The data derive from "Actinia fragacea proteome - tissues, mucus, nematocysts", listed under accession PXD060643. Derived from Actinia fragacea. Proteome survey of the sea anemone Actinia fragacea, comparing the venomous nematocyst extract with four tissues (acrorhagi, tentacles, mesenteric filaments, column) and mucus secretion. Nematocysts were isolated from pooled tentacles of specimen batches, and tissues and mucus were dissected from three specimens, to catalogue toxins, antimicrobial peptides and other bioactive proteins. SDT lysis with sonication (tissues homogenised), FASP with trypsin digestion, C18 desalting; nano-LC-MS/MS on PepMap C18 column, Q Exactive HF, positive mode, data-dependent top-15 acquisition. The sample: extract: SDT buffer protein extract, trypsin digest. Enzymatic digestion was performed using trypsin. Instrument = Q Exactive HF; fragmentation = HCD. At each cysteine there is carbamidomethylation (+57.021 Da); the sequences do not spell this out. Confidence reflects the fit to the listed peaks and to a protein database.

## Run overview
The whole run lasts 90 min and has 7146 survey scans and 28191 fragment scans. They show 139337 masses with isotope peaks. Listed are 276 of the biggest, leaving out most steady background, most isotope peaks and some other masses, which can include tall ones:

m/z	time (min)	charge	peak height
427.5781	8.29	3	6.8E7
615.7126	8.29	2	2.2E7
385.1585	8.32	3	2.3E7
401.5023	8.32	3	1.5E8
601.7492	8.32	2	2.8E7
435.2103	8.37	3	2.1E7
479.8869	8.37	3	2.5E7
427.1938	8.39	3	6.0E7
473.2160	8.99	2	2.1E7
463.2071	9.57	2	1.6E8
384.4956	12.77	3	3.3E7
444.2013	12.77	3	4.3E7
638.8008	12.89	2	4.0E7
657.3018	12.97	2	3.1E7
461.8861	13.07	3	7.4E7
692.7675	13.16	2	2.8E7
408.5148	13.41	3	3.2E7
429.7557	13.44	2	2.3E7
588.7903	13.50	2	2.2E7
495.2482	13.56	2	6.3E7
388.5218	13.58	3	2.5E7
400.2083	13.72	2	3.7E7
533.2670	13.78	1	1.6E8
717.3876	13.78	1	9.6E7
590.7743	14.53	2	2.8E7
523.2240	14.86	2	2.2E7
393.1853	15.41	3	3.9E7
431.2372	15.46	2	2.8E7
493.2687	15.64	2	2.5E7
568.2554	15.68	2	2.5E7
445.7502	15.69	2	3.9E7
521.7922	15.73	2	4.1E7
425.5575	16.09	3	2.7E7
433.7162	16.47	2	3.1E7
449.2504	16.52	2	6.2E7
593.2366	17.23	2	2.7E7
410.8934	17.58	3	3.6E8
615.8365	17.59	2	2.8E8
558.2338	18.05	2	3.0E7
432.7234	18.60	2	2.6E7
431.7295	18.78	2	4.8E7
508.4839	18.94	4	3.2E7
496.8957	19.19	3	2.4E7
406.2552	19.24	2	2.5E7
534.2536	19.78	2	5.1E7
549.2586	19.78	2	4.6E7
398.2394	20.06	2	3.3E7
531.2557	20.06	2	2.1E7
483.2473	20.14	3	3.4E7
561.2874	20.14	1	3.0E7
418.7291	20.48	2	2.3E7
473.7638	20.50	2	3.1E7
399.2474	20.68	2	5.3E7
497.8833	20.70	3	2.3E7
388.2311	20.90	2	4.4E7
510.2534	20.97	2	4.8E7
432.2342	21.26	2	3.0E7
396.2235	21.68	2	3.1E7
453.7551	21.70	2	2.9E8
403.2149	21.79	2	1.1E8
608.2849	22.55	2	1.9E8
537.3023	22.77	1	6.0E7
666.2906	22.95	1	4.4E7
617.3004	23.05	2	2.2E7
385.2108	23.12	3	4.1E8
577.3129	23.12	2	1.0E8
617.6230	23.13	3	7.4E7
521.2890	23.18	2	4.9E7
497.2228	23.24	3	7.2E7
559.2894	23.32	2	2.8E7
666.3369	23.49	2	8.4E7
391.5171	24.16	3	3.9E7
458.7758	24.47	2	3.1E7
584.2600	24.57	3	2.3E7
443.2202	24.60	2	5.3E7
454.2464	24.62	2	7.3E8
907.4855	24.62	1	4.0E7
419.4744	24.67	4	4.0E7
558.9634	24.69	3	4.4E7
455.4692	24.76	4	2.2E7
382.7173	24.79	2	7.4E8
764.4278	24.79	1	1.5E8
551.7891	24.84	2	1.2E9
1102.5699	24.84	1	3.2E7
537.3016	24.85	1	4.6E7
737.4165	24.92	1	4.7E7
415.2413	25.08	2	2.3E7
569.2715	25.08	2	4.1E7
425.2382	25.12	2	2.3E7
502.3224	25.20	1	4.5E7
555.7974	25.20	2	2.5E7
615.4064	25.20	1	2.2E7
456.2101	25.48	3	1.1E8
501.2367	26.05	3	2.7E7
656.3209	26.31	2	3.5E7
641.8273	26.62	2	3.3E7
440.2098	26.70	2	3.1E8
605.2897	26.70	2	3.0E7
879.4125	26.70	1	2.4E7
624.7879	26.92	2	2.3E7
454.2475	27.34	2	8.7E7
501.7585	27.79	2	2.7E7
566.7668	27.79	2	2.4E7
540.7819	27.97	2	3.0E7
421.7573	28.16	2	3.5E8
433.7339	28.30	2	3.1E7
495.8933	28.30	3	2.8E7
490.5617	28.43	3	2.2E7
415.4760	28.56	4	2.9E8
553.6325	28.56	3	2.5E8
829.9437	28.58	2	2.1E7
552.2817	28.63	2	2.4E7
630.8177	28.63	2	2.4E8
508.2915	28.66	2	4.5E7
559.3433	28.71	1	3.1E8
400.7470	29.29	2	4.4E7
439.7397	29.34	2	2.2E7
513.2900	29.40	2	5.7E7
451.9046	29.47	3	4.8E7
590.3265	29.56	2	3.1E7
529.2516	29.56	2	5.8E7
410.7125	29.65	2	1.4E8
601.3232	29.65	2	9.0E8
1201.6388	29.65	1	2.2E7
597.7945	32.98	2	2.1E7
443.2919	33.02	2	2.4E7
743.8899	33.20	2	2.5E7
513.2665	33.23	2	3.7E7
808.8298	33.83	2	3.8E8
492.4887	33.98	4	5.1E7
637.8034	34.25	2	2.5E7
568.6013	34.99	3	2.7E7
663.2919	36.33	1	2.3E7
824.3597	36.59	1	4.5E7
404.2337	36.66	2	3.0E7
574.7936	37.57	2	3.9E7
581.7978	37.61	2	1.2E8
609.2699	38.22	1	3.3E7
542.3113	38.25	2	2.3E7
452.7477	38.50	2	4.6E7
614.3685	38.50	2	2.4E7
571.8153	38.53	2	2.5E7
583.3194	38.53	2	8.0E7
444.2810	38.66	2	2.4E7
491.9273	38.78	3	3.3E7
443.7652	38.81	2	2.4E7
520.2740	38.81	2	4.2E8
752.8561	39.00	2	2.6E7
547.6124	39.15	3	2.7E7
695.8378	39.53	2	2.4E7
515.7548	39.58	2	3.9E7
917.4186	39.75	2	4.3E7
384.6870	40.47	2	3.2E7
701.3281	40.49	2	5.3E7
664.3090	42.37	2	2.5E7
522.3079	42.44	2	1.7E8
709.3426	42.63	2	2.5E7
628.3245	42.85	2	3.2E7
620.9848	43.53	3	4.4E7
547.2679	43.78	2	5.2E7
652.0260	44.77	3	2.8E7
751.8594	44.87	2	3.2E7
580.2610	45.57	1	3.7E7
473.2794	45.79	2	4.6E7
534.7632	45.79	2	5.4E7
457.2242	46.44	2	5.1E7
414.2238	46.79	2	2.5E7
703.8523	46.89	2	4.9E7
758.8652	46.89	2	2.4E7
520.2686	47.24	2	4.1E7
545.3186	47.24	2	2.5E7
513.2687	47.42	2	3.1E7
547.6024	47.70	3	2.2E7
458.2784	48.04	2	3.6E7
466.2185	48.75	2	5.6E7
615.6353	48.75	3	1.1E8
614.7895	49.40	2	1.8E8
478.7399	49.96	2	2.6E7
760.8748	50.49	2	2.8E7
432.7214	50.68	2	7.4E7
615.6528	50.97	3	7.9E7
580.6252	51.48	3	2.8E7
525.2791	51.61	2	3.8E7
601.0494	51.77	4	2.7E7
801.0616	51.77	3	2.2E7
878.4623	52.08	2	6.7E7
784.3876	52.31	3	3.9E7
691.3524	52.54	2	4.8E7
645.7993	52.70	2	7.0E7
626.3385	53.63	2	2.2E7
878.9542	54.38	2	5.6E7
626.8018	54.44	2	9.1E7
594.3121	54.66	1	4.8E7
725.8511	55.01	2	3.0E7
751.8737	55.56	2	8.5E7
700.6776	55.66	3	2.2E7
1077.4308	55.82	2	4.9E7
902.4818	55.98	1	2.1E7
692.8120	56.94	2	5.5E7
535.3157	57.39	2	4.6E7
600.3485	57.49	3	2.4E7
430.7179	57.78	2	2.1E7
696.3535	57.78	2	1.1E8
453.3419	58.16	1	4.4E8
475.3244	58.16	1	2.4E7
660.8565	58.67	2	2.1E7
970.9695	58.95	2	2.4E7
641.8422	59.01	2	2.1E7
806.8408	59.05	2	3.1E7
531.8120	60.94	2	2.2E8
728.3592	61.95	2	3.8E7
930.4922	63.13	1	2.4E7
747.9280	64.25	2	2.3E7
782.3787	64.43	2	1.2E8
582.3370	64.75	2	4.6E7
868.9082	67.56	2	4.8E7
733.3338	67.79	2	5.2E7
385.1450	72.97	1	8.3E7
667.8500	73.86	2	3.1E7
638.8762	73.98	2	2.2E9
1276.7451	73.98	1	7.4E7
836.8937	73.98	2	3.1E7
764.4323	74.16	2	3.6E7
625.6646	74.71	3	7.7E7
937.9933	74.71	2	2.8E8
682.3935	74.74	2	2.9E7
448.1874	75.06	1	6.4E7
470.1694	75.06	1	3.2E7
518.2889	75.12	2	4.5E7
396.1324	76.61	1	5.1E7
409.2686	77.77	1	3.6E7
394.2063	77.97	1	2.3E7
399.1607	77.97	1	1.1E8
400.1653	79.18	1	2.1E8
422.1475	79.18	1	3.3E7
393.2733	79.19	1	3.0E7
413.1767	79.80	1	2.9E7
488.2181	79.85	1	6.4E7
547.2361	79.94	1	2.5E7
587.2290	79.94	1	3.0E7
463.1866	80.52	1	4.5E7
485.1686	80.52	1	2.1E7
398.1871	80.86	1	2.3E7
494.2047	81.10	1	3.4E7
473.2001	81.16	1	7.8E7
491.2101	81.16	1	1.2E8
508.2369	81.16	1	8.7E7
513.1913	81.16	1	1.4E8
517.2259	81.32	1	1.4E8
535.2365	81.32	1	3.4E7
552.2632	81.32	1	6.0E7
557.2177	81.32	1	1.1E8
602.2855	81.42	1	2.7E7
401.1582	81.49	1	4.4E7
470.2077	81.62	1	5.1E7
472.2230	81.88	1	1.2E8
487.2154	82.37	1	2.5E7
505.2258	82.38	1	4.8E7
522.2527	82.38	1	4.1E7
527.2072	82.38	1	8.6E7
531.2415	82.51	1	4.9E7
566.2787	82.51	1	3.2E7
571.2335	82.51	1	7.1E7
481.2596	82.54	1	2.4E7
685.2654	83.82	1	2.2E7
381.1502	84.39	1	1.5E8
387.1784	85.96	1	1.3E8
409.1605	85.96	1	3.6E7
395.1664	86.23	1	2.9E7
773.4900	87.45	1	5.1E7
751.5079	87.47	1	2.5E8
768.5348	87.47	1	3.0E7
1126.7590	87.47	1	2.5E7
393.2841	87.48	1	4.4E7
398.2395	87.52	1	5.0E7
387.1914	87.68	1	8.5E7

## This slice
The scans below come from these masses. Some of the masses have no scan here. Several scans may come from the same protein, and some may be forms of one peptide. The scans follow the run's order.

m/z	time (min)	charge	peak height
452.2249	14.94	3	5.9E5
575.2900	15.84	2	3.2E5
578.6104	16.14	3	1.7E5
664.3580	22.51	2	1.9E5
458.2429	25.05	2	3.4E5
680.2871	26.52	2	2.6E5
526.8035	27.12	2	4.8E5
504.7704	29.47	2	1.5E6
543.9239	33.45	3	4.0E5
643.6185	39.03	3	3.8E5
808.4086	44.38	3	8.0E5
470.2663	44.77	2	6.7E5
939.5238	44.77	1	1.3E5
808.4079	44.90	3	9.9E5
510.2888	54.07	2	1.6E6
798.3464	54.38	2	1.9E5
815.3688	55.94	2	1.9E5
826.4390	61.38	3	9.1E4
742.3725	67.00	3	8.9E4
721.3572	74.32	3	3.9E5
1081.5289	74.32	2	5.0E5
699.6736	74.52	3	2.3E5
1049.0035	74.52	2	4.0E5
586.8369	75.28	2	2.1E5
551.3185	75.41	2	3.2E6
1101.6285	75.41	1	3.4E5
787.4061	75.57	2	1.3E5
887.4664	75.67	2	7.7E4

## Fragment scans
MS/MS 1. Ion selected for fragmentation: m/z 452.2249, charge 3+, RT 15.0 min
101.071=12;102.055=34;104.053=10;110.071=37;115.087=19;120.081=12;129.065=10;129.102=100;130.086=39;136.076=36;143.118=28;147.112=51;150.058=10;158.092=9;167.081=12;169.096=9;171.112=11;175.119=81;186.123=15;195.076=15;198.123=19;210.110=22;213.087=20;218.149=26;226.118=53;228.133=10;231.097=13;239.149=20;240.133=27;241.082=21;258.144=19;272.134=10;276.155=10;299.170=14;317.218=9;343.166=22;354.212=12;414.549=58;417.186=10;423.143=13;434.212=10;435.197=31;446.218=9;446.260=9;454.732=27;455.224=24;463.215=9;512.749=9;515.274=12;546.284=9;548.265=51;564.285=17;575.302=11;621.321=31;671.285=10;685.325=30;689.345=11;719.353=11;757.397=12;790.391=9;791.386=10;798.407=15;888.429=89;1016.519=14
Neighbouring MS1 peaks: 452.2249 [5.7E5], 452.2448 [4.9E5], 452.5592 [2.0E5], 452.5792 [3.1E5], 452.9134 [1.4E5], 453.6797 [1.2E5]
Peptide: EEAVQLHN(deam)GQTK, probability 0.65; alternatively EEAVQLHNGQ(deam)TK, probability 0.05
From: a variant or close relative of Cholinesterase 2-like (LOC116287340, A0A6P8HBK9, Actinia tenebrosa), if the peptide is right
Interpreted peaks (first sequence): 101.071 [imm Q], 102.055 [a1], 110.071 [imm H], 129.102 [y1-H2O], 130.086 [y1-NH3], 147.112 [y1], 231.097 [a2], 241.082 [b2-H2O], 299.170 [int AVQ], 343.166 [y6++], 446.218 [precursor-H2O+++], 454.732 [y8-H2O++], 455.224 [y8-NH3++], 548.265 [y5], 685.325 [y6], 798.407 [y7]

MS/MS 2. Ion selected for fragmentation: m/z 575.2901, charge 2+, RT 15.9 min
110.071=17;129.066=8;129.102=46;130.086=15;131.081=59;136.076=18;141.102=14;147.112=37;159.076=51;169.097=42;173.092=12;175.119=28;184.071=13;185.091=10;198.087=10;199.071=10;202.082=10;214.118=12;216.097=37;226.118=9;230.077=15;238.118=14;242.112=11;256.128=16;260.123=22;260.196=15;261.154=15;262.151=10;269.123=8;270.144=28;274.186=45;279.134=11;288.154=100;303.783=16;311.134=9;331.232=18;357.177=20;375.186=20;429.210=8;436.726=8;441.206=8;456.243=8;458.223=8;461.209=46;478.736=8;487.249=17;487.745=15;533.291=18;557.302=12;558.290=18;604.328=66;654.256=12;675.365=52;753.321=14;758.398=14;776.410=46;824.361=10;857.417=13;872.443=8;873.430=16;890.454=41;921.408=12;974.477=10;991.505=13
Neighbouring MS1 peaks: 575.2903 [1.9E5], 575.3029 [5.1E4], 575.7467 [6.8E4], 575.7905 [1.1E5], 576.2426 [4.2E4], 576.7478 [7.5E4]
Peptide: SATNTAASDALK, probability 0.99
From: Talin-2-like (LOC116304195, A0A6P8IU60, Actinia tenebrosa)
Interpreted peaks: 129.102 [y1-H2O], 130.086 [y1-NH3], 131.081 [a2], 147.112 [y1], 159.076 [b2], 173.092 [int AT], 198.087 [int TN-H2O], 216.097 [int TN], 242.112 [b3-H2O], 260.123 [b3], 260.196 [y2], 331.232 [y3], 436.726 [y9-H2O++], 487.249 [y10-H2O++], 487.745 [y10-NH3++], 533.291 [y5], 604.328 [y6], 675.365 [y7], 758.398 [y8-H2O], 776.410 [y8], 872.443 [y9-H2O], 873.430 [y9-NH3], 890.454 [y9], 974.477 [y10-NH3], 991.505 [y10]

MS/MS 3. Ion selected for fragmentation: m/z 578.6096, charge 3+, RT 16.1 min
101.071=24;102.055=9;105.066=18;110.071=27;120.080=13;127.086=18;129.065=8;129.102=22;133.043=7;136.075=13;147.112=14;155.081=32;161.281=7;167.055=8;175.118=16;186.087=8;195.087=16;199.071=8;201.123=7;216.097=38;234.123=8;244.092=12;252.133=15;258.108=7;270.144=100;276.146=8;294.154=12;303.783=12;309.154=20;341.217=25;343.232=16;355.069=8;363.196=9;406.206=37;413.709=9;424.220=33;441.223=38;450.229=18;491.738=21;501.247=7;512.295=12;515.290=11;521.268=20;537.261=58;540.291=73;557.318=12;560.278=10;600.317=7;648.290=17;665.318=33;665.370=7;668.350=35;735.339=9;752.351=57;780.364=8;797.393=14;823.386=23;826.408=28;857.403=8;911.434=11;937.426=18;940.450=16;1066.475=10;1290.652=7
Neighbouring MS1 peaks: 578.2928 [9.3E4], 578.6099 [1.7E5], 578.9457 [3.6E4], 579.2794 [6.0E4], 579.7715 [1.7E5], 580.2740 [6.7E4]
Peptide: HGVFVQENASQSSSSR(me), probability 0.70
From: Protein transport protein Sec24A-like (LOC116307682, A0A6P8J2N8, Actinia tenebrosa), if the peptide is right
Interpreted peaks: 101.071 [imm Q], 102.055 [imm E], 110.071 [imm H], 120.080 [imm F], 186.087 [int NA], 195.087 [b2], 216.097 [int SQ], 244.092 [int EN], 258.108 [int QE], 276.146 [b3-H2O], 294.154 [b3], 363.196 [y3], 441.223 [b4], 450.229 [y4], 491.738 [b9++], 512.295 [a5], 537.261 [y5], 540.291 [b5], 648.290 [y6-NH3], 665.318 [y6], 668.350 [b6], 752.351 [y7], 780.364 [b7-NH3], 797.393 [b7], 823.386 [y8], 911.434 [b8], 937.426 [y9], 1066.475 [y10]

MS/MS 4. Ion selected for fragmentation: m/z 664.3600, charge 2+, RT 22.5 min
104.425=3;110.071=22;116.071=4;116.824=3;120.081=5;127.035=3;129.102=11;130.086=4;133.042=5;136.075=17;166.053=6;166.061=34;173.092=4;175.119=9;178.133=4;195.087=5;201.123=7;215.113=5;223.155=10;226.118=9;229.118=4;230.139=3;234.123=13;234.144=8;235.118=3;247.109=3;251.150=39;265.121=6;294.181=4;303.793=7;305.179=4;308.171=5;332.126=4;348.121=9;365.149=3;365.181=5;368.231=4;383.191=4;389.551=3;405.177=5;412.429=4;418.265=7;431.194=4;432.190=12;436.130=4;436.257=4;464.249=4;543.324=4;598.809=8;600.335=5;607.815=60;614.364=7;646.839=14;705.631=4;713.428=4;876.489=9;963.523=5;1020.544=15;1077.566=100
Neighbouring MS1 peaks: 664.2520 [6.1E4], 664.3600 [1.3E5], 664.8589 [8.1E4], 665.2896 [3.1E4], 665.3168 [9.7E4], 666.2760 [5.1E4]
Peptide: IHGGSYVAGTPIR, probability 0.99
From: Cholinesterase 2-like (LOC116287340, A0A6P8HBK9, Actinia tenebrosa)
Interpreted peaks: 110.071 [imm H], 136.075 [imm Y], 175.119 [y1], 195.087 [int HG], 223.155 [a2], 251.150 [b2], 308.171 [b3], 368.231 [y3-NH3], 543.324 [y5], 598.809 [y12-H2O++], 607.815 [y12++], 614.364 [y6], 713.428 [y7], 876.489 [y8], 963.523 [y9], 1020.544 [y10], 1077.566 [y11]

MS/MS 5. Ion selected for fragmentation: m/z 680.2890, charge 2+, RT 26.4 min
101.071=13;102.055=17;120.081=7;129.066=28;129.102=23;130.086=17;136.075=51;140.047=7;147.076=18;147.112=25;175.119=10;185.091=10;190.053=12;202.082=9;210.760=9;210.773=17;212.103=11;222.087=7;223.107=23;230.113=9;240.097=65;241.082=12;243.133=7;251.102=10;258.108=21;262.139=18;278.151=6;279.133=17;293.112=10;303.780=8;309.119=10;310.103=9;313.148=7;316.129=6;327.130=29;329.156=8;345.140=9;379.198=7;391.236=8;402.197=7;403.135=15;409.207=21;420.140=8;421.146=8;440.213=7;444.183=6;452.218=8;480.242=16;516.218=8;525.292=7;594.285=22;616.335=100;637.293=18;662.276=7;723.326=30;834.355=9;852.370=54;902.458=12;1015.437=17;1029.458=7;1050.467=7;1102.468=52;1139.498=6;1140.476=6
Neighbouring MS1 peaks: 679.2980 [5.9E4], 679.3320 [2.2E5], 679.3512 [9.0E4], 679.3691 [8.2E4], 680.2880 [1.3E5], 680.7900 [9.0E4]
Peptide: EQSYEENAFDK, probability 0.99
From: Metalloendopeptidase (LOC116308604, A0A6P8JEU5, Actinia tenebrosa)
Interpreted peaks: 101.071 [imm Q], 102.055 [a1], 120.081 [imm F], 129.102 [y1-H2O], 130.086 [y1-NH3], 136.075 [imm Y], 147.112 [y1], 223.107 [int SY-CO], 230.113 [a2], 240.097 [b2-H2O], 241.082 [b2-NH3], 251.102 [int SY], 258.108 [b2], 262.139 [y2], 293.112 [int YE], 327.130 [b3-H2O], 345.140 [b3], 409.207 [y3], 480.242 [y4], 594.285 [y5], 723.326 [y6], 834.355 [y7-H2O], 852.370 [y7], 1015.437 [y8], 1102.468 [y9]

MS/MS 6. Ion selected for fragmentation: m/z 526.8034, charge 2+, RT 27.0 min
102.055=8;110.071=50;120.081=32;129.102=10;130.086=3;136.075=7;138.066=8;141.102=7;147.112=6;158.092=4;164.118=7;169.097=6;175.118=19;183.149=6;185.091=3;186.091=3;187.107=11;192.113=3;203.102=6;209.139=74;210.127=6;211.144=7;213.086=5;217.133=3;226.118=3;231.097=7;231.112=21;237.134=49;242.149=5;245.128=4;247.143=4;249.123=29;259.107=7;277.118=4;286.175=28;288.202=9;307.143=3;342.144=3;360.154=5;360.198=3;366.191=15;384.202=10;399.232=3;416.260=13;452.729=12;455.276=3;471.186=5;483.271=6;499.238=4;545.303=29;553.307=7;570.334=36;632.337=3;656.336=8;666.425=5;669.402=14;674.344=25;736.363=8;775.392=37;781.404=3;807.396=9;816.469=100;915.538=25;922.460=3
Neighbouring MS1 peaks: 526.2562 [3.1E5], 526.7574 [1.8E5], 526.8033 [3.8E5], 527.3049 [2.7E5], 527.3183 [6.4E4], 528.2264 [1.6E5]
Peptide: HVFVPIGGAR, probability 0.99
From: VWFA domain-containing protein (LOC116307829, A0A6P8J883, Actinia tenebrosa)
Interpreted peaks: 110.071 [imm H], 120.081 [imm F], 158.092 [y1-NH3], 175.118 [y1], 183.149 [int PI-CO], 209.139 [a2], 211.144 [int PI], 237.134 [b2], 247.143 [int VF], 360.198 [y4], 366.191 [b3-H2O], 384.202 [b3], 455.276 [a4], 483.271 [b4], 553.307 [y6-NH3], 570.334 [y6], 669.402 [y7], 816.469 [y8], 915.538 [y9]

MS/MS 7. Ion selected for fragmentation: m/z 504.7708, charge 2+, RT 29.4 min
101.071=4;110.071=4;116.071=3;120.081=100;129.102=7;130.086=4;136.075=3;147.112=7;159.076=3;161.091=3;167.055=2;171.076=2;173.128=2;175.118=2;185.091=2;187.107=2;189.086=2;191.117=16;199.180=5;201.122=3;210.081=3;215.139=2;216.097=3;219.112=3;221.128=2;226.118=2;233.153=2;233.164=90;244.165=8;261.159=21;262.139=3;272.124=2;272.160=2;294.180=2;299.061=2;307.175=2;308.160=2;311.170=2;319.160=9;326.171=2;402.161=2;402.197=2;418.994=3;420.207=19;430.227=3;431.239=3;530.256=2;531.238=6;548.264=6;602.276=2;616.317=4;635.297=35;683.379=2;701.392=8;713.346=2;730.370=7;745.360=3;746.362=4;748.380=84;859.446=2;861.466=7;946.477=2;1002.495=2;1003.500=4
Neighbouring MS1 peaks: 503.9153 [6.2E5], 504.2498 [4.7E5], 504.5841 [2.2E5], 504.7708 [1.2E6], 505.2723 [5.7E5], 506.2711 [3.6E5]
Peptide: FILSQTGDK, probability 0.99
From: Uncharacterized protein LOC116306425 isoform X1 (LOC116306425, A0A6P8IYU9, Actinia tenebrosa)
Interpreted peaks: 101.071 [imm Q], 120.081 [imm F], 129.102 [y1-H2O], 130.086 [y1-NH3], 147.112 [y1], 159.076 [int TG], 173.128 [int LS-CO], 201.122 [int LS], 216.097 [int SQ], 233.164 [a2], 261.159 [b2], 262.139 [y2], 319.160 [y3], 402.161 [int QTGD], 402.197 [y4-H2O], 420.207 [y4], 430.227 [int LSQT], 431.239 [y8++], 530.256 [y5-H2O], 531.238 [y5-NH3], 548.264 [y5], 635.297 [y6], 730.370 [b7-NH3], 748.380 [y7], 861.466 [y8]

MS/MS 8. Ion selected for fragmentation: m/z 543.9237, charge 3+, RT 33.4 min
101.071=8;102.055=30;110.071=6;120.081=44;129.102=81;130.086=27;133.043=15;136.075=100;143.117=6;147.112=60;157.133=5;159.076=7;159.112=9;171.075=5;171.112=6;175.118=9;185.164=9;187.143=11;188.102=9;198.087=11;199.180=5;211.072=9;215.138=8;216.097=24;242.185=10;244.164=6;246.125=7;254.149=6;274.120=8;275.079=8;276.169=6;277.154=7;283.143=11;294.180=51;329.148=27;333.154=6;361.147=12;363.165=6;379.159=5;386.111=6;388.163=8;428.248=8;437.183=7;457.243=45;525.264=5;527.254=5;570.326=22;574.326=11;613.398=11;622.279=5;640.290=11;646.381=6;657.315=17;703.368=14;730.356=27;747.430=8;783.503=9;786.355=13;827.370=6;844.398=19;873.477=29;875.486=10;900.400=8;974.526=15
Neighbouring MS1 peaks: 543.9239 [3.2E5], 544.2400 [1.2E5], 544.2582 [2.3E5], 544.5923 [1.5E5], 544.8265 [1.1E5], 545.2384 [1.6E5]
Peptide: NALNNCVNCLPGQR, probability 0.90
From: Talin-2-like (LOC116304195, A0A6P8IU60, Actinia tenebrosa)
Interpreted peaks: 101.071 [imm Q], 133.043 [imm C(cam)], 175.118 [y1], 277.154 [y5-NH3++], 457.243 [y4], 527.254 [b5], 570.326 [y5], 730.356 [y6], 786.355 [b7], 827.370 [y7-NH3], 844.398 [y7], 900.400 [b8]

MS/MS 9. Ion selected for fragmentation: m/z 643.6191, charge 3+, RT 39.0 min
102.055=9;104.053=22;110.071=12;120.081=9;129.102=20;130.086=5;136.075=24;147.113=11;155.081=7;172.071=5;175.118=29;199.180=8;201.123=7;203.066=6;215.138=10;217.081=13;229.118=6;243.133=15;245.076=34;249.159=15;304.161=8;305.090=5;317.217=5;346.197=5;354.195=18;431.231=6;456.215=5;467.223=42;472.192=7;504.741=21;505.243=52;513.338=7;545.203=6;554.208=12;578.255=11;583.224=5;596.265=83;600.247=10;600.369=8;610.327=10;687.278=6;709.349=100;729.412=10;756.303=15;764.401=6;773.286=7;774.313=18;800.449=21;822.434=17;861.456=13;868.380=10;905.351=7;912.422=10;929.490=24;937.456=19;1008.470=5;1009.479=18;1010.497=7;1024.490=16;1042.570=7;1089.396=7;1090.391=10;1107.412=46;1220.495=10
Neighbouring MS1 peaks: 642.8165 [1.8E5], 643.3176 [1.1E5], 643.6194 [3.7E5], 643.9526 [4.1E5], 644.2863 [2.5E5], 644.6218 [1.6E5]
Peptide: NGYHQSSMSN(deam)IIEYER, probability 0.99
From: Cholinesterase 2-like (LOC116287340, A0A6P8HBK9, Actinia tenebrosa)
Interpreted peaks: 102.055 [imm E], 104.053 [imm M], 110.071 [imm H], 136.075 [imm Y], 172.071 [b2], 175.118 [y1], 201.123 [int N(deam)I-CO], 203.066 [int SN(deam)], 215.138 [int IE-CO], 229.118 [int N(deam)I], 243.133 [int IE], 304.161 [y2], 467.223 [y3], 472.192 [b4], 545.203 [b10-H2O++], 554.208 [b10++], 578.255 [y4-H2O], 583.224 [b5-NH3], 596.265 [y4], 600.247 [b5], 687.278 [b6], 709.349 [y5], 756.303 [b7-H2O], 774.313 [b7], 822.434 [y6], 905.351 [b8], 937.456 [y7], 1024.490 [y8], 1089.396 [b10-H2O], 1090.391 [b10-NH3], 1107.412 [b10], 1220.495 [b11]

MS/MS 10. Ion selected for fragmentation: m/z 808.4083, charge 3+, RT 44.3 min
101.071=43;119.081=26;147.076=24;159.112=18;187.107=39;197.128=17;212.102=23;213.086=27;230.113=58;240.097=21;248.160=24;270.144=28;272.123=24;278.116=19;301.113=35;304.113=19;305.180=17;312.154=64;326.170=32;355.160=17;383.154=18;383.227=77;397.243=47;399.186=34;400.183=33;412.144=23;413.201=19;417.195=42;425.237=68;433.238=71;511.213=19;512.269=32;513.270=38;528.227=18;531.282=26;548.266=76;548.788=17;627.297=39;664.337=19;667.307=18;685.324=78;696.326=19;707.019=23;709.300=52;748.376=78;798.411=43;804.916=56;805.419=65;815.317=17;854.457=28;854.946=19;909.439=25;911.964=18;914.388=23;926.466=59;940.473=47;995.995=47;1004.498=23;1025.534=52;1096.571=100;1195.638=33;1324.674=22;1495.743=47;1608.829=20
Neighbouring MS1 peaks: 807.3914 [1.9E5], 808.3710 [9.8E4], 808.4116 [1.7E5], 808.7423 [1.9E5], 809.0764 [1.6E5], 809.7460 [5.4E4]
Peptide: VSTQQGDVLGNEVAVQLHN(deam)GQTK, probability 0.98
From: Cholinesterase 2-like (LOC116287340, A0A6P8HBK9, Actinia tenebrosa)
Interpreted peaks: 101.071 [imm Q], 159.112 [a2], 187.107 [b2], 212.102 [int TQ-H2O], 230.113 [int TQ], 248.160 [y2], 270.144 [b3-H2O], 272.123 [int GDV], 301.113 [int QGD], 399.186 [b4-NH3], 400.183 [int QGDV], 433.238 [y4], 513.270 [y9++], 548.266 [y5], 548.788 [y10++], 667.307 [y6-H2O], 685.324 [y6], 748.376 [y14++], 798.411 [y7], 804.916 [y15++], 805.419 [y15++ isotope], 854.457 [y16++], 909.439 [y8-NH3], 911.964 [y17++], 926.466 [y8], 940.473 [y18++], 995.995 [b19++], 1004.498 [y19++], 1025.534 [y9], 1096.571 [y10], 1195.638 [y11], 1324.674 [y12], 1495.743 [y14], 1608.829 [y15]

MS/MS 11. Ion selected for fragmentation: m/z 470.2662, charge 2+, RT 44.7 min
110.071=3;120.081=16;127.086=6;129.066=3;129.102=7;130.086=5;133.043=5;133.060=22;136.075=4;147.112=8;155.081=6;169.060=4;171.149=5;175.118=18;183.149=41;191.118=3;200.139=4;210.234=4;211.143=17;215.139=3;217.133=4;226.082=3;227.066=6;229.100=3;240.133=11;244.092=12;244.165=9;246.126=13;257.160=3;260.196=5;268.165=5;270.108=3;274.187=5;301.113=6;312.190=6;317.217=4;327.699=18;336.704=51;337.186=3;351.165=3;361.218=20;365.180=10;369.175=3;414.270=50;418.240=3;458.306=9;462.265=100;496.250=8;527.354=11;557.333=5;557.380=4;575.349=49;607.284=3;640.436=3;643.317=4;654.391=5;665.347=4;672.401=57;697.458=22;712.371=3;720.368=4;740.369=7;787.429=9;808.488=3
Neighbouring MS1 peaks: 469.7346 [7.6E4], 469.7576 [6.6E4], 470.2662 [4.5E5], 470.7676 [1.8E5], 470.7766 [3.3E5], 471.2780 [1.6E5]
Peptide: (pyro)-QGVPLTSVR, probability 0.99
From: Small ubiquitin-related modifier (LOC116302933, A0A6P8IMG7, Actinia tenebrosa)
Interpreted peaks: 169.060 [b2], 175.118 [y1], 183.149 [int PL-CO], 211.143 [int PL], 215.139 [int LT], 240.133 [a3], 257.160 [y2-NH3], 274.187 [y2], 312.190 [int PLT], 327.699 [y6-H2O++], 336.704 [y6++], 337.186 [a4], 361.218 [y3], 365.180 [b4], 462.265 [y4], 557.333 [y5-H2O], 575.349 [y5], 654.391 [y6-H2O], 672.401 [y6]
Another precursor seems to contribute: DQGIIPGIK/2 at m/z 470.78, with 147.112 [y1], 244.092 [b2], 260.196 [y2], 301.113 [b3], 317.217 [y3], 414.270 [y4], 527.354 [y5], 640.436 [y6], 697.458 [y7]

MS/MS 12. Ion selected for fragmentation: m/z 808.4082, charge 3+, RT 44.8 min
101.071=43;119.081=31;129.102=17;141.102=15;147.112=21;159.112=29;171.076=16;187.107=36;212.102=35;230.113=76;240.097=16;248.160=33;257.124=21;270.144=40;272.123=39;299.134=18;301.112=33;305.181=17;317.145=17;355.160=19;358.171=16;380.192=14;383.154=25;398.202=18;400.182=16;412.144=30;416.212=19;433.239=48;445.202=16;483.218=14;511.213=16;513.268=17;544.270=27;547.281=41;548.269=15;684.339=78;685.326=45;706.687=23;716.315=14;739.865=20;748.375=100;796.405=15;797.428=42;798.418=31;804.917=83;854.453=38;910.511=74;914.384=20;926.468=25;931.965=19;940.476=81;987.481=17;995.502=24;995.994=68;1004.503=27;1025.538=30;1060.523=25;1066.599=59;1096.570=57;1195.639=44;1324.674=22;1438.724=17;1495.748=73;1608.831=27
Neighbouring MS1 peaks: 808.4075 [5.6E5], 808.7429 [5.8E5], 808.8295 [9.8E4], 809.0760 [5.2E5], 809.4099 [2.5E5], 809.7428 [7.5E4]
The same precursor as scan 10. Shared peaks include that scan's y12, y14, y14++, y15, y15++, y16++, y18++ and y19++.
Peptide: VSTQQGDVLGNEVAVQLHN(deam)GQTK, probability 0.75; alternatively VSTQQGDVLGNEVAVQ(deam)LHNGQTK, probability 0.20
From: Cholinesterase 2-like (LOC116287340, A0A6P8HBK9, Actinia tenebrosa)
Interpreted peaks (first sequence): 101.071 [imm Q], 129.102 [y1-H2O], 147.112 [y1], 159.112 [a2], 187.107 [b2], 212.102 [int TQ-H2O], 230.113 [int TQ], 248.160 [y2], 257.124 [int QQ], 270.144 [b3-H2O], 272.123 [int GDV], 299.134 [int STQ-H2O], 301.112 [int QGD], 317.145 [int STQ], 358.171 [int TQQ], 398.202 [b4-H2O], 400.182 [int QGDV], 416.212 [b4], 433.239 [y4], 445.202 [int STQQ], 513.268 [y9++], 544.270 [b5], 548.269 [y5], 685.326 [y6], 716.315 [b7], 739.865 [y14-NH3++], 748.375 [y14++], 796.405 [y15-NH3++], 804.917 [y15++], 854.453 [y16++], 926.468 [y8], 931.965 [y18-NH3++], 940.476 [y18++], 987.481 [b19-NH3++], 995.502 [y19-H2O++], 995.994 [b19++], 1004.503 [y19++], 1025.538 [y9], 1096.570 [y10], 1195.639 [y11], 1324.674 [y12], 1438.724 [y13], 1495.748 [y14], 1608.831 [y15]

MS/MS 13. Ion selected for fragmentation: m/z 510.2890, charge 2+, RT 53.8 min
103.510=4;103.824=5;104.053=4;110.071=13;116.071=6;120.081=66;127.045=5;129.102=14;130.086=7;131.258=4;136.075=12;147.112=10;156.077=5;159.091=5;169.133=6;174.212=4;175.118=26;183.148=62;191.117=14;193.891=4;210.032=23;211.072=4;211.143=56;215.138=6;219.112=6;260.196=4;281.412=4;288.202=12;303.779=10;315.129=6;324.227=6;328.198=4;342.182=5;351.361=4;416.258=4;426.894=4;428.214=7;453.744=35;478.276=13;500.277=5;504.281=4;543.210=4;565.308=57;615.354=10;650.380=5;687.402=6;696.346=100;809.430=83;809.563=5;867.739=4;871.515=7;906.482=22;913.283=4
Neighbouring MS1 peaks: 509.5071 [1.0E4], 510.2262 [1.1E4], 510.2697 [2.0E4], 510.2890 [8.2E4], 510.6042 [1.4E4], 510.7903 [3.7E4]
Peptide: LPLMSGFVR, probability 0.99
From: Cholinesterase 2-like (LOC116287340, A0A6P8HBK9, Actinia tenebrosa)
Interpreted peaks: 104.053 [imm M], 120.081 [imm F], 175.118 [y1], 183.148 [a2], 211.143 [b2], 324.227 [b3], 342.182 [int PLM], 453.744 [y8++], 478.276 [y4], 565.308 [y5], 696.346 [y6], 809.430 [y7], 906.482 [y8]

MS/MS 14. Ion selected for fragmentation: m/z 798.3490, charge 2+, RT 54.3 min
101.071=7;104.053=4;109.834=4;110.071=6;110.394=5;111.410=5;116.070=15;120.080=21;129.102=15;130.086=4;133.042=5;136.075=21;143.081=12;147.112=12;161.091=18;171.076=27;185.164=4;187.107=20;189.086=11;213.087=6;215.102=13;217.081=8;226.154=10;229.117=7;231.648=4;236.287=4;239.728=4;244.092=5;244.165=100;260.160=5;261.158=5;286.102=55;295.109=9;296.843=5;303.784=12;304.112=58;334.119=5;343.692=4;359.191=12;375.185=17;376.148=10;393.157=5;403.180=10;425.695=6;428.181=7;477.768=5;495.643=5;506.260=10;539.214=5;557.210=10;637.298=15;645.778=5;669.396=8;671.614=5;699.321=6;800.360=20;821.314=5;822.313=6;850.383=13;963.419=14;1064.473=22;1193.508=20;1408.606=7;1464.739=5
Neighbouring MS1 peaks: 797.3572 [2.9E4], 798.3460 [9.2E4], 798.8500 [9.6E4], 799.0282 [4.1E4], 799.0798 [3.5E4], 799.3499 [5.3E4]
Peptide: STDVETYYMFDPK, probability 0.99
From: VWFA domain-containing protein (LOC116307829, A0A6P8J883, Actinia tenebrosa)
Interpreted peaks: 104.053 [imm M], 120.080 [imm F], 129.102 [y1-H2O], 130.086 [y1-NH3], 136.075 [imm Y], 147.112 [y1], 161.091 [a2], 171.076 [b2-H2O], 187.107 [int DV-CO], 189.086 [b2], 213.087 [int DP], 215.102 [int DV], 217.081 [int TD], 226.154 [y2-H2O], 229.117 [int VE], 244.165 [y2], 286.102 [b3-H2O], 295.109 [int YM], 304.112 [b3], 359.191 [y3], 375.185 [a4], 403.180 [b4], 428.181 [int TYY], 506.260 [y4], 637.298 [y5], 800.360 [y6], 963.419 [y7], 1064.473 [y8], 1193.508 [y9]

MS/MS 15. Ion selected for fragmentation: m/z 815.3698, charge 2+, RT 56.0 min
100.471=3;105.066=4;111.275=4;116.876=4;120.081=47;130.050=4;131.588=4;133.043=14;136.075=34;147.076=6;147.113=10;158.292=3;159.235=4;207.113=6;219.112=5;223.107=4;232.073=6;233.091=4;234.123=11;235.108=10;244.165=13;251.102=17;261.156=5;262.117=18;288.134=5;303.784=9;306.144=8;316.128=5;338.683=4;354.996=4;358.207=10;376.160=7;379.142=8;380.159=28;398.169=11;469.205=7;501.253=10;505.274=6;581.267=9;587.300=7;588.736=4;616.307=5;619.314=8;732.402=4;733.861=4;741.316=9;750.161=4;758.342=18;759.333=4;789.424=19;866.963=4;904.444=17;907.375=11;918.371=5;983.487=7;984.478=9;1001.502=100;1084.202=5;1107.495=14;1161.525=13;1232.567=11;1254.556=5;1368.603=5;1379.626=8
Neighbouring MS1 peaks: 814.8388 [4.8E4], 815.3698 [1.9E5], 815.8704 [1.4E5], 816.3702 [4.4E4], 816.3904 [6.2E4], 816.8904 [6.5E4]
Peptide: YSFACPN(deam)GLNFNPK, probability 0.99
From: chitinase (LOC116307000, A0A6P8J0J2, Actinia tenebrosa)
Interpreted peaks: 120.081 [imm F], 133.043 [imm C(cam)], 136.075 [imm Y], 147.113 [y1], 207.113 [int SF-CO], 219.112 [int FA], 223.107 [a2], 232.073 [int AC], 233.091 [b2-H2O], 234.123 [int NF-CO], 235.108 [int SF], 244.165 [y2], 251.102 [b2], 262.117 [int NF], 288.134 [int SFA-H2O], 306.144 [int SFA], 358.207 [y3], 376.160 [int NFN], 379.142 [int FAC], 380.159 [b3-H2O], 398.169 [b3], 469.205 [b4], 501.253 [y9++], 505.274 [y4], 581.267 [y10++], 619.314 [y5], 732.402 [y6], 789.424 [y7], 904.444 [y8], 984.478 [y9-NH3], 1001.502 [y9], 1161.525 [y10], 1232.567 [y11], 1379.626 [y12]

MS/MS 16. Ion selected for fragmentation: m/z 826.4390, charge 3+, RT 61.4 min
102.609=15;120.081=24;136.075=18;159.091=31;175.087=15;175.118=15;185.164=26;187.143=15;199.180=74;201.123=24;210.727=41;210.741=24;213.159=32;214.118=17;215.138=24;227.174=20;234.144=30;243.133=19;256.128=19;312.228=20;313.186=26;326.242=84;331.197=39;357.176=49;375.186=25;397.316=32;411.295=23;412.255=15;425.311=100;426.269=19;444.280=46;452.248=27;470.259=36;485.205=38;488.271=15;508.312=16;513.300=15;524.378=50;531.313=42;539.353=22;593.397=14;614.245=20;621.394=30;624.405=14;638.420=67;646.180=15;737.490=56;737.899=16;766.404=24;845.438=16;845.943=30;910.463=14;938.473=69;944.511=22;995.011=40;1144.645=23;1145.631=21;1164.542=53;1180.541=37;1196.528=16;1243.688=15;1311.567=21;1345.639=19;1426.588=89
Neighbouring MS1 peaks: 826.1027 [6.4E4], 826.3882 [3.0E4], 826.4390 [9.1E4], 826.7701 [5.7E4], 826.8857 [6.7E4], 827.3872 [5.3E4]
Peptide: SSVTLLGEGVGGSSVSLHYLSPLSK selected as M+3, probability 0.90
From: Cholinesterase 2-like (LOC116287340, A0A6P8HBK9, Actinia tenebrosa)
Interpreted peaks: 136.075 [imm Y], 214.118 [int GVG], 234.144 [y2], 256.128 [b3-H2O], 357.176 [b4-H2O], 375.186 [b4], 426.269 [y4-H2O], 444.280 [y4], 470.259 [b5-H2O], 488.271 [b5], 513.300 [y5-H2O], 531.313 [y5], 737.899 [y14++], 766.404 [y15++], 944.511 [y8], 1144.645 [y10], 1243.688 [y11]

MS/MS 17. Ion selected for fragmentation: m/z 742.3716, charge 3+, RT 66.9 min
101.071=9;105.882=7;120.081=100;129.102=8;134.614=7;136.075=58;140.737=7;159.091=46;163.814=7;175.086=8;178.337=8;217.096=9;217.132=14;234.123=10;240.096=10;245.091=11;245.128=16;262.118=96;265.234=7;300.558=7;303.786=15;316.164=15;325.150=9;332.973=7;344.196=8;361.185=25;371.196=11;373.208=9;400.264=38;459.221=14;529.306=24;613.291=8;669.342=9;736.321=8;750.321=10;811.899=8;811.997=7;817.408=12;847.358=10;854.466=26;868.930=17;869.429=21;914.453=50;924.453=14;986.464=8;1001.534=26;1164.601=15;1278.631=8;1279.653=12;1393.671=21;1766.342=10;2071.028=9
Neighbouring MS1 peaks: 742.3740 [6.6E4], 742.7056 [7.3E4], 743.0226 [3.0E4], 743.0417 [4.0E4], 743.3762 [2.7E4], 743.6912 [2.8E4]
Peptide: FNVQPFVDNYFLPDEPRK, probability 0.99
From: Cholinesterase 2-like (LOC116287340, A0A6P8HBK9, Actinia tenebrosa)
Interpreted peaks: 101.071 [imm Q], 120.081 [imm F], 129.102 [y1-H2O], 136.075 [imm Y], 217.132 [int PF-CO], 234.123 [a2], 245.091 [b2-NH3], 245.128 [int PF], 262.118 [b2], 344.196 [int PFV], 361.185 [b3], 371.196 [y6++], 400.264 [y3], 459.221 [int PFVD], 529.306 [y4], 736.321 [int PFVDNY], 811.899 [y13-NH3++], 854.466 [y7], 868.930 [y14++], 869.429 [y14++ isotope], 924.453 [y15-NH3++], 1001.534 [y8], 1164.601 [y9], 1278.631 [y10], 1393.671 [y11]

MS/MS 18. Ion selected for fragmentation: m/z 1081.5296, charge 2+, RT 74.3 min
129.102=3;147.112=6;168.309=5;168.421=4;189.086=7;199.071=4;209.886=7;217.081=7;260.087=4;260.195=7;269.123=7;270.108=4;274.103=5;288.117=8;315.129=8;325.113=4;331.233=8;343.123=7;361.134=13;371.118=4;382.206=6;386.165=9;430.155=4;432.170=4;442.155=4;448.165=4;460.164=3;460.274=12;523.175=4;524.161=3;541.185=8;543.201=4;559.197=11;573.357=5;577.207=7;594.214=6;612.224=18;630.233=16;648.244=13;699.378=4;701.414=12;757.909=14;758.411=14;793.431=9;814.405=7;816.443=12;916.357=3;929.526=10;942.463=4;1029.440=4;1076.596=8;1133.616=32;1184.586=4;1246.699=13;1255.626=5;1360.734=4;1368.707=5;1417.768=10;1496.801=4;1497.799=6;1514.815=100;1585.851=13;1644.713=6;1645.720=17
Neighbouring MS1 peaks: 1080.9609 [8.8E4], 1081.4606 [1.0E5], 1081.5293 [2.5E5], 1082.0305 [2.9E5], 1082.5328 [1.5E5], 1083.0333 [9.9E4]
Peptide: STGDSEAPGNLGFLDQIEALK, probability 0.99
From: Cholinesterase 2-like (LOC116287340, A0A6P8HBK9, Actinia tenebrosa)
Interpreted peaks: 129.102 [y1-H2O], 147.112 [y1], 189.086 [b2], 199.071 [int SE-H2O], 217.081 [int SE], 260.087 [int GDS], 260.195 [y2], 269.123 [int PGN], 270.108 [int SEA-H2O], 274.103 [int TGD], 288.117 [int SEA], 331.233 [y3], 343.123 [b4-H2O], 361.134 [b4], 382.206 [int PGNL], 430.155 [b5-H2O], 448.165 [b5], 460.274 [y4], 559.197 [b6-H2O], 573.357 [y5], 577.207 [b6], 630.233 [b7-H2O], 648.244 [b7], 701.414 [y6], 757.909 [y14++], 758.411 [y14++ isotope], 793.431 [y15++], 816.443 [y7], 916.357 [b10], 929.526 [y8], 1029.440 [b11], 1076.596 [y9], 1133.616 [y10], 1246.699 [y11], 1360.734 [y12], 1417.768 [y13], 1496.801 [y14-H2O], 1497.799 [y14-NH3], 1514.815 [y14], 1585.851 [y15]

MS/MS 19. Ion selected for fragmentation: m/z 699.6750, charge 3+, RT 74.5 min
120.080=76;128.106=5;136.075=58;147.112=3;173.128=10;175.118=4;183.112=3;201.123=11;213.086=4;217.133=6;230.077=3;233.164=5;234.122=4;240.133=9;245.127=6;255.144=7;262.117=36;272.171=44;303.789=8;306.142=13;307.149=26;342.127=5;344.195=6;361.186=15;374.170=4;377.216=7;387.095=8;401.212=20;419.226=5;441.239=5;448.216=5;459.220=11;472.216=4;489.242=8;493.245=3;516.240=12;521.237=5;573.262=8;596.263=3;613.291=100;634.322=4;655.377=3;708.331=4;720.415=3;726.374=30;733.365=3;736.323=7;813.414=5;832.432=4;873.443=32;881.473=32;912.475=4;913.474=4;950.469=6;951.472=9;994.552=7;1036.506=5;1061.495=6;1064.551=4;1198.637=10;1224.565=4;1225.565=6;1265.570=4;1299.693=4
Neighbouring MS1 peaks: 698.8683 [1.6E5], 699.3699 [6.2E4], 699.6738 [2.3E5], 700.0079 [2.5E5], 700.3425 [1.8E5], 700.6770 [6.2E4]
Against scan 17, the neutral mass is about 128.09 Da lighter. The peaks in common include scan 17's b2 and b3. Shifted by that mass, divided by the ion's charge: scan 17's y3 to 272.171 (y2 here), y4 to 401.212 (y3 here), y6++ to 307.149 (y5++ here), y7 to 726.374 (y6 here), y8 to 873.443 (y7 here).
Peptide: FNVQPFVDNYFLPDEPR, probability 0.99
From: Cholinesterase 2-like (LOC116287340, A0A6P8HBK9, Actinia tenebrosa)
Interpreted peaks: 120.080 [imm F], 136.075 [imm Y], 175.118 [y1], 213.086 [int PD], 217.133 [int PF-CO], 230.077 [int DN], 234.122 [a2], 245.127 [int PF], 255.144 [y2-NH3], 262.117 [b2], 272.171 [y2], 307.149 [y5++], 342.127 [int PDE], 344.195 [int PFV], 361.186 [b3], 401.212 [y3], 459.220 [int PFVD], 472.216 [b4-NH3], 489.242 [b4], 516.240 [y4], 573.262 [int PFVDN], 596.263 [y5-NH3], 613.291 [y5], 726.374 [y6], 733.365 [b6], 736.323 [int PFVDNY], 832.432 [b7], 873.443 [y7], 1036.506 [y8], 1061.495 [b9], 1224.565 [b10], 1265.570 [y10]

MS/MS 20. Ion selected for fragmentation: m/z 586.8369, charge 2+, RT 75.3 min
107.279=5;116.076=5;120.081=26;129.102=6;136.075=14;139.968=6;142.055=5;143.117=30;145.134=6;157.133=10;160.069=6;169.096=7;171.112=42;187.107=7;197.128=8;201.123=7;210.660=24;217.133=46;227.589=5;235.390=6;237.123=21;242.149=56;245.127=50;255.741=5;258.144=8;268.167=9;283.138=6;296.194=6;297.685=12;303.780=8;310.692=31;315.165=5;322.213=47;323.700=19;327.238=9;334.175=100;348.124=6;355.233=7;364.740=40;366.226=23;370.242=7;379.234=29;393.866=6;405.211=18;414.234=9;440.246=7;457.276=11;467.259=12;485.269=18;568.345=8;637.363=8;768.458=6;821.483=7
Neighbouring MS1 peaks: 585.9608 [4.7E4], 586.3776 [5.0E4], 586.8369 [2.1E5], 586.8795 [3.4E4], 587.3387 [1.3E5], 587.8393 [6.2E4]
Peptide: GIAISGVGLAPFA, probability 0.99
From: Cholinesterase 2-like (LOC116287340, A0A6P8HBK9, Actinia tenebrosa)
Interpreted peaks: 120.081 [imm F], 143.117 [a2], 171.112 [b2], 237.123 [y2], 242.149 [b3], 258.144 [int ISG], 327.238 [a4], 334.175 [y3], 355.233 [b4], 405.211 [y4], 637.363 [b8-H2O], 768.458 [b9], 821.483 [b10-H2O]

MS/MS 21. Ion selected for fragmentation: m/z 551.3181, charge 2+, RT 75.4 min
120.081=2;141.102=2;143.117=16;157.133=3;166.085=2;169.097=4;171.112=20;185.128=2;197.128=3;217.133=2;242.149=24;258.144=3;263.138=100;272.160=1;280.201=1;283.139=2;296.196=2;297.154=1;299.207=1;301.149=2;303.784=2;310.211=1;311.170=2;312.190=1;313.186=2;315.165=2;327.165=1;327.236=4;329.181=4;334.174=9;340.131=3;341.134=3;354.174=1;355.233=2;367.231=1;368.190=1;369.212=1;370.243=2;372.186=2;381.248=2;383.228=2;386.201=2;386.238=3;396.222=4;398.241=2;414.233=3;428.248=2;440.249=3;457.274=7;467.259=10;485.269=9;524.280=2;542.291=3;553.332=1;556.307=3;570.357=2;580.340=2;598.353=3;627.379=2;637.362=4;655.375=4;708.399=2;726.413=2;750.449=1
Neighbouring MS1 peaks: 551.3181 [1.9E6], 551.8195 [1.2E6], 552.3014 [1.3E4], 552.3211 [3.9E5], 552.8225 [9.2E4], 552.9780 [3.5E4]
Relative to scan 20, this peptide measures about 71.04 Da lighter. The peaks in common include scan 20's b2, b3 and b4. Moved by the same mass: scan 20's y2 to 166.085 (y1 here), y3 to 263.138 (y2 here), y4 to 334.174 (y3 here).
Peptide: GIAISGVGLAPF, probability 0.99
From: Cholinesterase 2-like (LOC116287340, A0A6P8HBK9, Actinia tenebrosa)
Interpreted peaks: 120.081 [imm F], 141.102 [int AP-CO], 143.117 [a2], 157.133 [int IA-CO], 166.085 [y1], 169.097 [int AP], 171.112 [b2], 185.128 [int IA], 242.149 [b3], 258.144 [int ISG], 263.138 [y2], 272.160 [int AIS], 301.149 [int SGVG], 327.236 [a4], 329.181 [int AISG], 334.174 [y3], 355.233 [b4], 570.357 [a7], 580.340 [b7-H2O], 598.353 [b7], 627.379 [a8], 637.362 [b8-H2O], 655.375 [b8], 750.449 [b9-H2O]

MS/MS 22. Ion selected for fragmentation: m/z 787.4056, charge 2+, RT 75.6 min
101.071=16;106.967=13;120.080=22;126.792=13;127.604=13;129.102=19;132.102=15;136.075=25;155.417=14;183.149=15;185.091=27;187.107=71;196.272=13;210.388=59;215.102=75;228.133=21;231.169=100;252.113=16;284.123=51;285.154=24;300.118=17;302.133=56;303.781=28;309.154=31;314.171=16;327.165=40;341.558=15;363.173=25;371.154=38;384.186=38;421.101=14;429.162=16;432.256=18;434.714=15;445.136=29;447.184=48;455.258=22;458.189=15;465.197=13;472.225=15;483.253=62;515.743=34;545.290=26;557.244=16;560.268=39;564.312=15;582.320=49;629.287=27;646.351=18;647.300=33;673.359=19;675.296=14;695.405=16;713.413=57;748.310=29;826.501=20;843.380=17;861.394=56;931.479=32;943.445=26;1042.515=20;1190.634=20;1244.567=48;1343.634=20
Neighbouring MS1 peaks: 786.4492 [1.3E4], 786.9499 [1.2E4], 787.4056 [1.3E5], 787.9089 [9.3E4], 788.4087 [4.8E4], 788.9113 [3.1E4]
Peptide: DVSPGEYLPTQGVVL, probability 0.99
From: Cholinesterase 2-like (LOC116287340, A0A6P8HBK9, Actinia tenebrosa)
Interpreted peaks: 101.071 [imm Q], 132.102 [y1], 136.075 [imm Y], 187.107 [a2], 215.102 [b2], 231.169 [y2], 284.123 [b3-H2O], 285.154 [int QGV], 302.133 [b3], 309.154 [int PTQ-H2O], 327.165 [int PTQ], 371.154 [int SPGE], 384.186 [int PTQG], 447.184 [int PGEY], 483.253 [int PTQGV], 560.268 [int PGEYL], 582.320 [int PTQGVV], 695.405 [y7-H2O], 713.413 [y7], 748.310 [b7], 826.501 [y8], 843.380 [b8-H2O], 861.394 [b8], 1244.567 [b12], 1343.634 [b13]

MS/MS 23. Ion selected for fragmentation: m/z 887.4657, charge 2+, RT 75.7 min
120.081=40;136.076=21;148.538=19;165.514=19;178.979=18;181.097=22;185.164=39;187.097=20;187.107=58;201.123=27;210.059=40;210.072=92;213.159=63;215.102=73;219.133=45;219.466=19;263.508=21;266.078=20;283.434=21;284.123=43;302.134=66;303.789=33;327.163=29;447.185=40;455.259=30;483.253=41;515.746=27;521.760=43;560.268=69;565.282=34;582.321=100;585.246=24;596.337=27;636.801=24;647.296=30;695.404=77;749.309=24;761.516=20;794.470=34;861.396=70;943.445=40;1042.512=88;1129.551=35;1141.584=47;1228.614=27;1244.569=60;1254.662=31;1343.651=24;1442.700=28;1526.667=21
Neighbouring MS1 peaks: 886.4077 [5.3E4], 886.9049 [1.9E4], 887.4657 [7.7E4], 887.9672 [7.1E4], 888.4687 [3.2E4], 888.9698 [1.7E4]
Against scan 22, this peptide measures about 200.12 Da heavier. Shared peaks include scan 22's b2, b3, b8, b12 and b13.
Peptide: DVSPGEYLPTQGVVLVT, probability 0.99
From: Cholinesterase 2-like (LOC116287340, A0A6P8HBK9, Actinia tenebrosa)
Interpreted peaks: 136.076 [imm Y], 187.107 [a2], 201.123 [y2-H2O], 215.102 [b2], 219.133 [y2], 284.123 [b3-H2O], 302.134 [b3], 327.163 [int PTQ], 447.185 [int PGEY], 483.253 [int PTQGV], 560.268 [int PGEYL], 582.321 [int PTQGVV], 585.246 [b6], 861.396 [b8], 1244.569 [b12], 1343.651 [b13], 1442.700 [b14]

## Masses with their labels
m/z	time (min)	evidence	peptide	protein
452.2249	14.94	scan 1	EEAVQLHN(deam)GQTK (uncertain)	a variant or close relative of Cholinesterase 2-like (A0A6P8HBK9), if the peptide is right
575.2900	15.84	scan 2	SATNTAASDALK	Talin-2-like (A0A6P8IU60)
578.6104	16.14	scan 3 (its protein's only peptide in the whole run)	HGVFVQENASQSSSSR(me) (uncertain)	Protein transport protein Sec24A-like (A0A6P8J2N8), if the peptide is right (rests on one peptide)
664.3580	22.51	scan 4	IHGGSYVAGTPIR	Cholinesterase 2-like (A0A6P8HBK9)
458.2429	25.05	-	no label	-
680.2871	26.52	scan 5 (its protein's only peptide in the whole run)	EQSYEENAFDK	Metalloendopeptidase (A0A6P8JEU5) (rests on one peptide)
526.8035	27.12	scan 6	HVFVPIGGAR	VWFA domain-containing protein (A0A6P8J883)
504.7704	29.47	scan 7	FILSQTGDK	Uncharacterized protein LOC116306425 isoform X1 (A0A6P8IYU9)
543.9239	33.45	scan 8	NALNNCVNCLPGQR	Talin-2-like (A0A6P8IU60)
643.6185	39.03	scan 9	NGYHQSSMSN(deam)IIEYER	Cholinesterase 2-like (A0A6P8HBK9)
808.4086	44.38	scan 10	VSTQQGDVLGNEVAVQLHN(deam)GQTK	Cholinesterase 2-like (A0A6P8HBK9)
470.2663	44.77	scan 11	(pyro)-QGVPLTSVR	Small ubiquitin-related modifier (A0A6P8IMG7)
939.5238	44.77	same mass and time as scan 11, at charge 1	(pyro)-QGVPLTSVR	Small ubiquitin-related modifier (A0A6P8IMG7)
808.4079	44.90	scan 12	VSTQQGDVLGNEVAVQLHN(deam)GQTK (site uncertain)	Cholinesterase 2-like (A0A6P8HBK9)
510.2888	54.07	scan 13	LPLMSGFVR	Cholinesterase 2-like (A0A6P8HBK9)
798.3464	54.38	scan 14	STDVETYYMFDPK	VWFA domain-containing protein (A0A6P8J883)
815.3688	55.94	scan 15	YSFACPN(deam)GLNFNPK	chitinase (A0A6P8J0J2)
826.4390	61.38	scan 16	SSVTLLGEGVGGSSVSLHYLSPLSK selected as M+3	Cholinesterase 2-like (A0A6P8HBK9)
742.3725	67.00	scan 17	FNVQPFVDNYFLPDEPRK	Cholinesterase 2-like (A0A6P8HBK9)
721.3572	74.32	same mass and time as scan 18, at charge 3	STGDSEAPGNLGFLDQIEALK	Cholinesterase 2-like (A0A6P8HBK9)
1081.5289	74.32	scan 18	STGDSEAPGNLGFLDQIEALK	Cholinesterase 2-like (A0A6P8HBK9)
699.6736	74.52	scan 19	FNVQPFVDNYFLPDEPR	Cholinesterase 2-like (A0A6P8HBK9)
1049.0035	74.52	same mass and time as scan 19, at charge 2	FNVQPFVDNYFLPDEPR	Cholinesterase 2-like (A0A6P8HBK9)
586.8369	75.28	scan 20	GIAISGVGLAPFA	Cholinesterase 2-like (A0A6P8HBK9)
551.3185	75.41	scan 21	GIAISGVGLAPF	Cholinesterase 2-like (A0A6P8HBK9)
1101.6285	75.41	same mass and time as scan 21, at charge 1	GIAISGVGLAPF	Cholinesterase 2-like (A0A6P8HBK9)
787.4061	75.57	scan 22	DVSPGEYLPTQGVVL	Cholinesterase 2-like (A0A6P8HBK9)
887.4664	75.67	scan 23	DVSPGEYLPTQGVVLVT	Cholinesterase 2-like (A0A6P8HBK9)

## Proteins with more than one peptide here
- Scans 2 and 8: 2 peptides of Talin-2-like (LOC116304195, A0A6P8IU60, Actinia tenebrosa). These scans cover residues 921-932 and 1215-1228 of its 2562 residues.
- Scans 4, 9, 10, 12, 13, 16, 17, 18, 19, 20, 21, 22 and 23: 12 peptides of Cholinesterase 2-like (LOC116287340, A0A6P8HBK9, Actinia tenebrosa). These scans cover residues 27-49, 141-170, 182-202, 216-240, 246-258, 306-323, 333-341 and 346-361 of its 591 residues. Scan 1 may belong here too.
- Scans 6 and 14: 2 peptides of VWFA domain-containing protein (LOC116307829, A0A6P8J883, Actinia tenebrosa). These scans cover residues 151-163 and 195-204 of its 491 residues.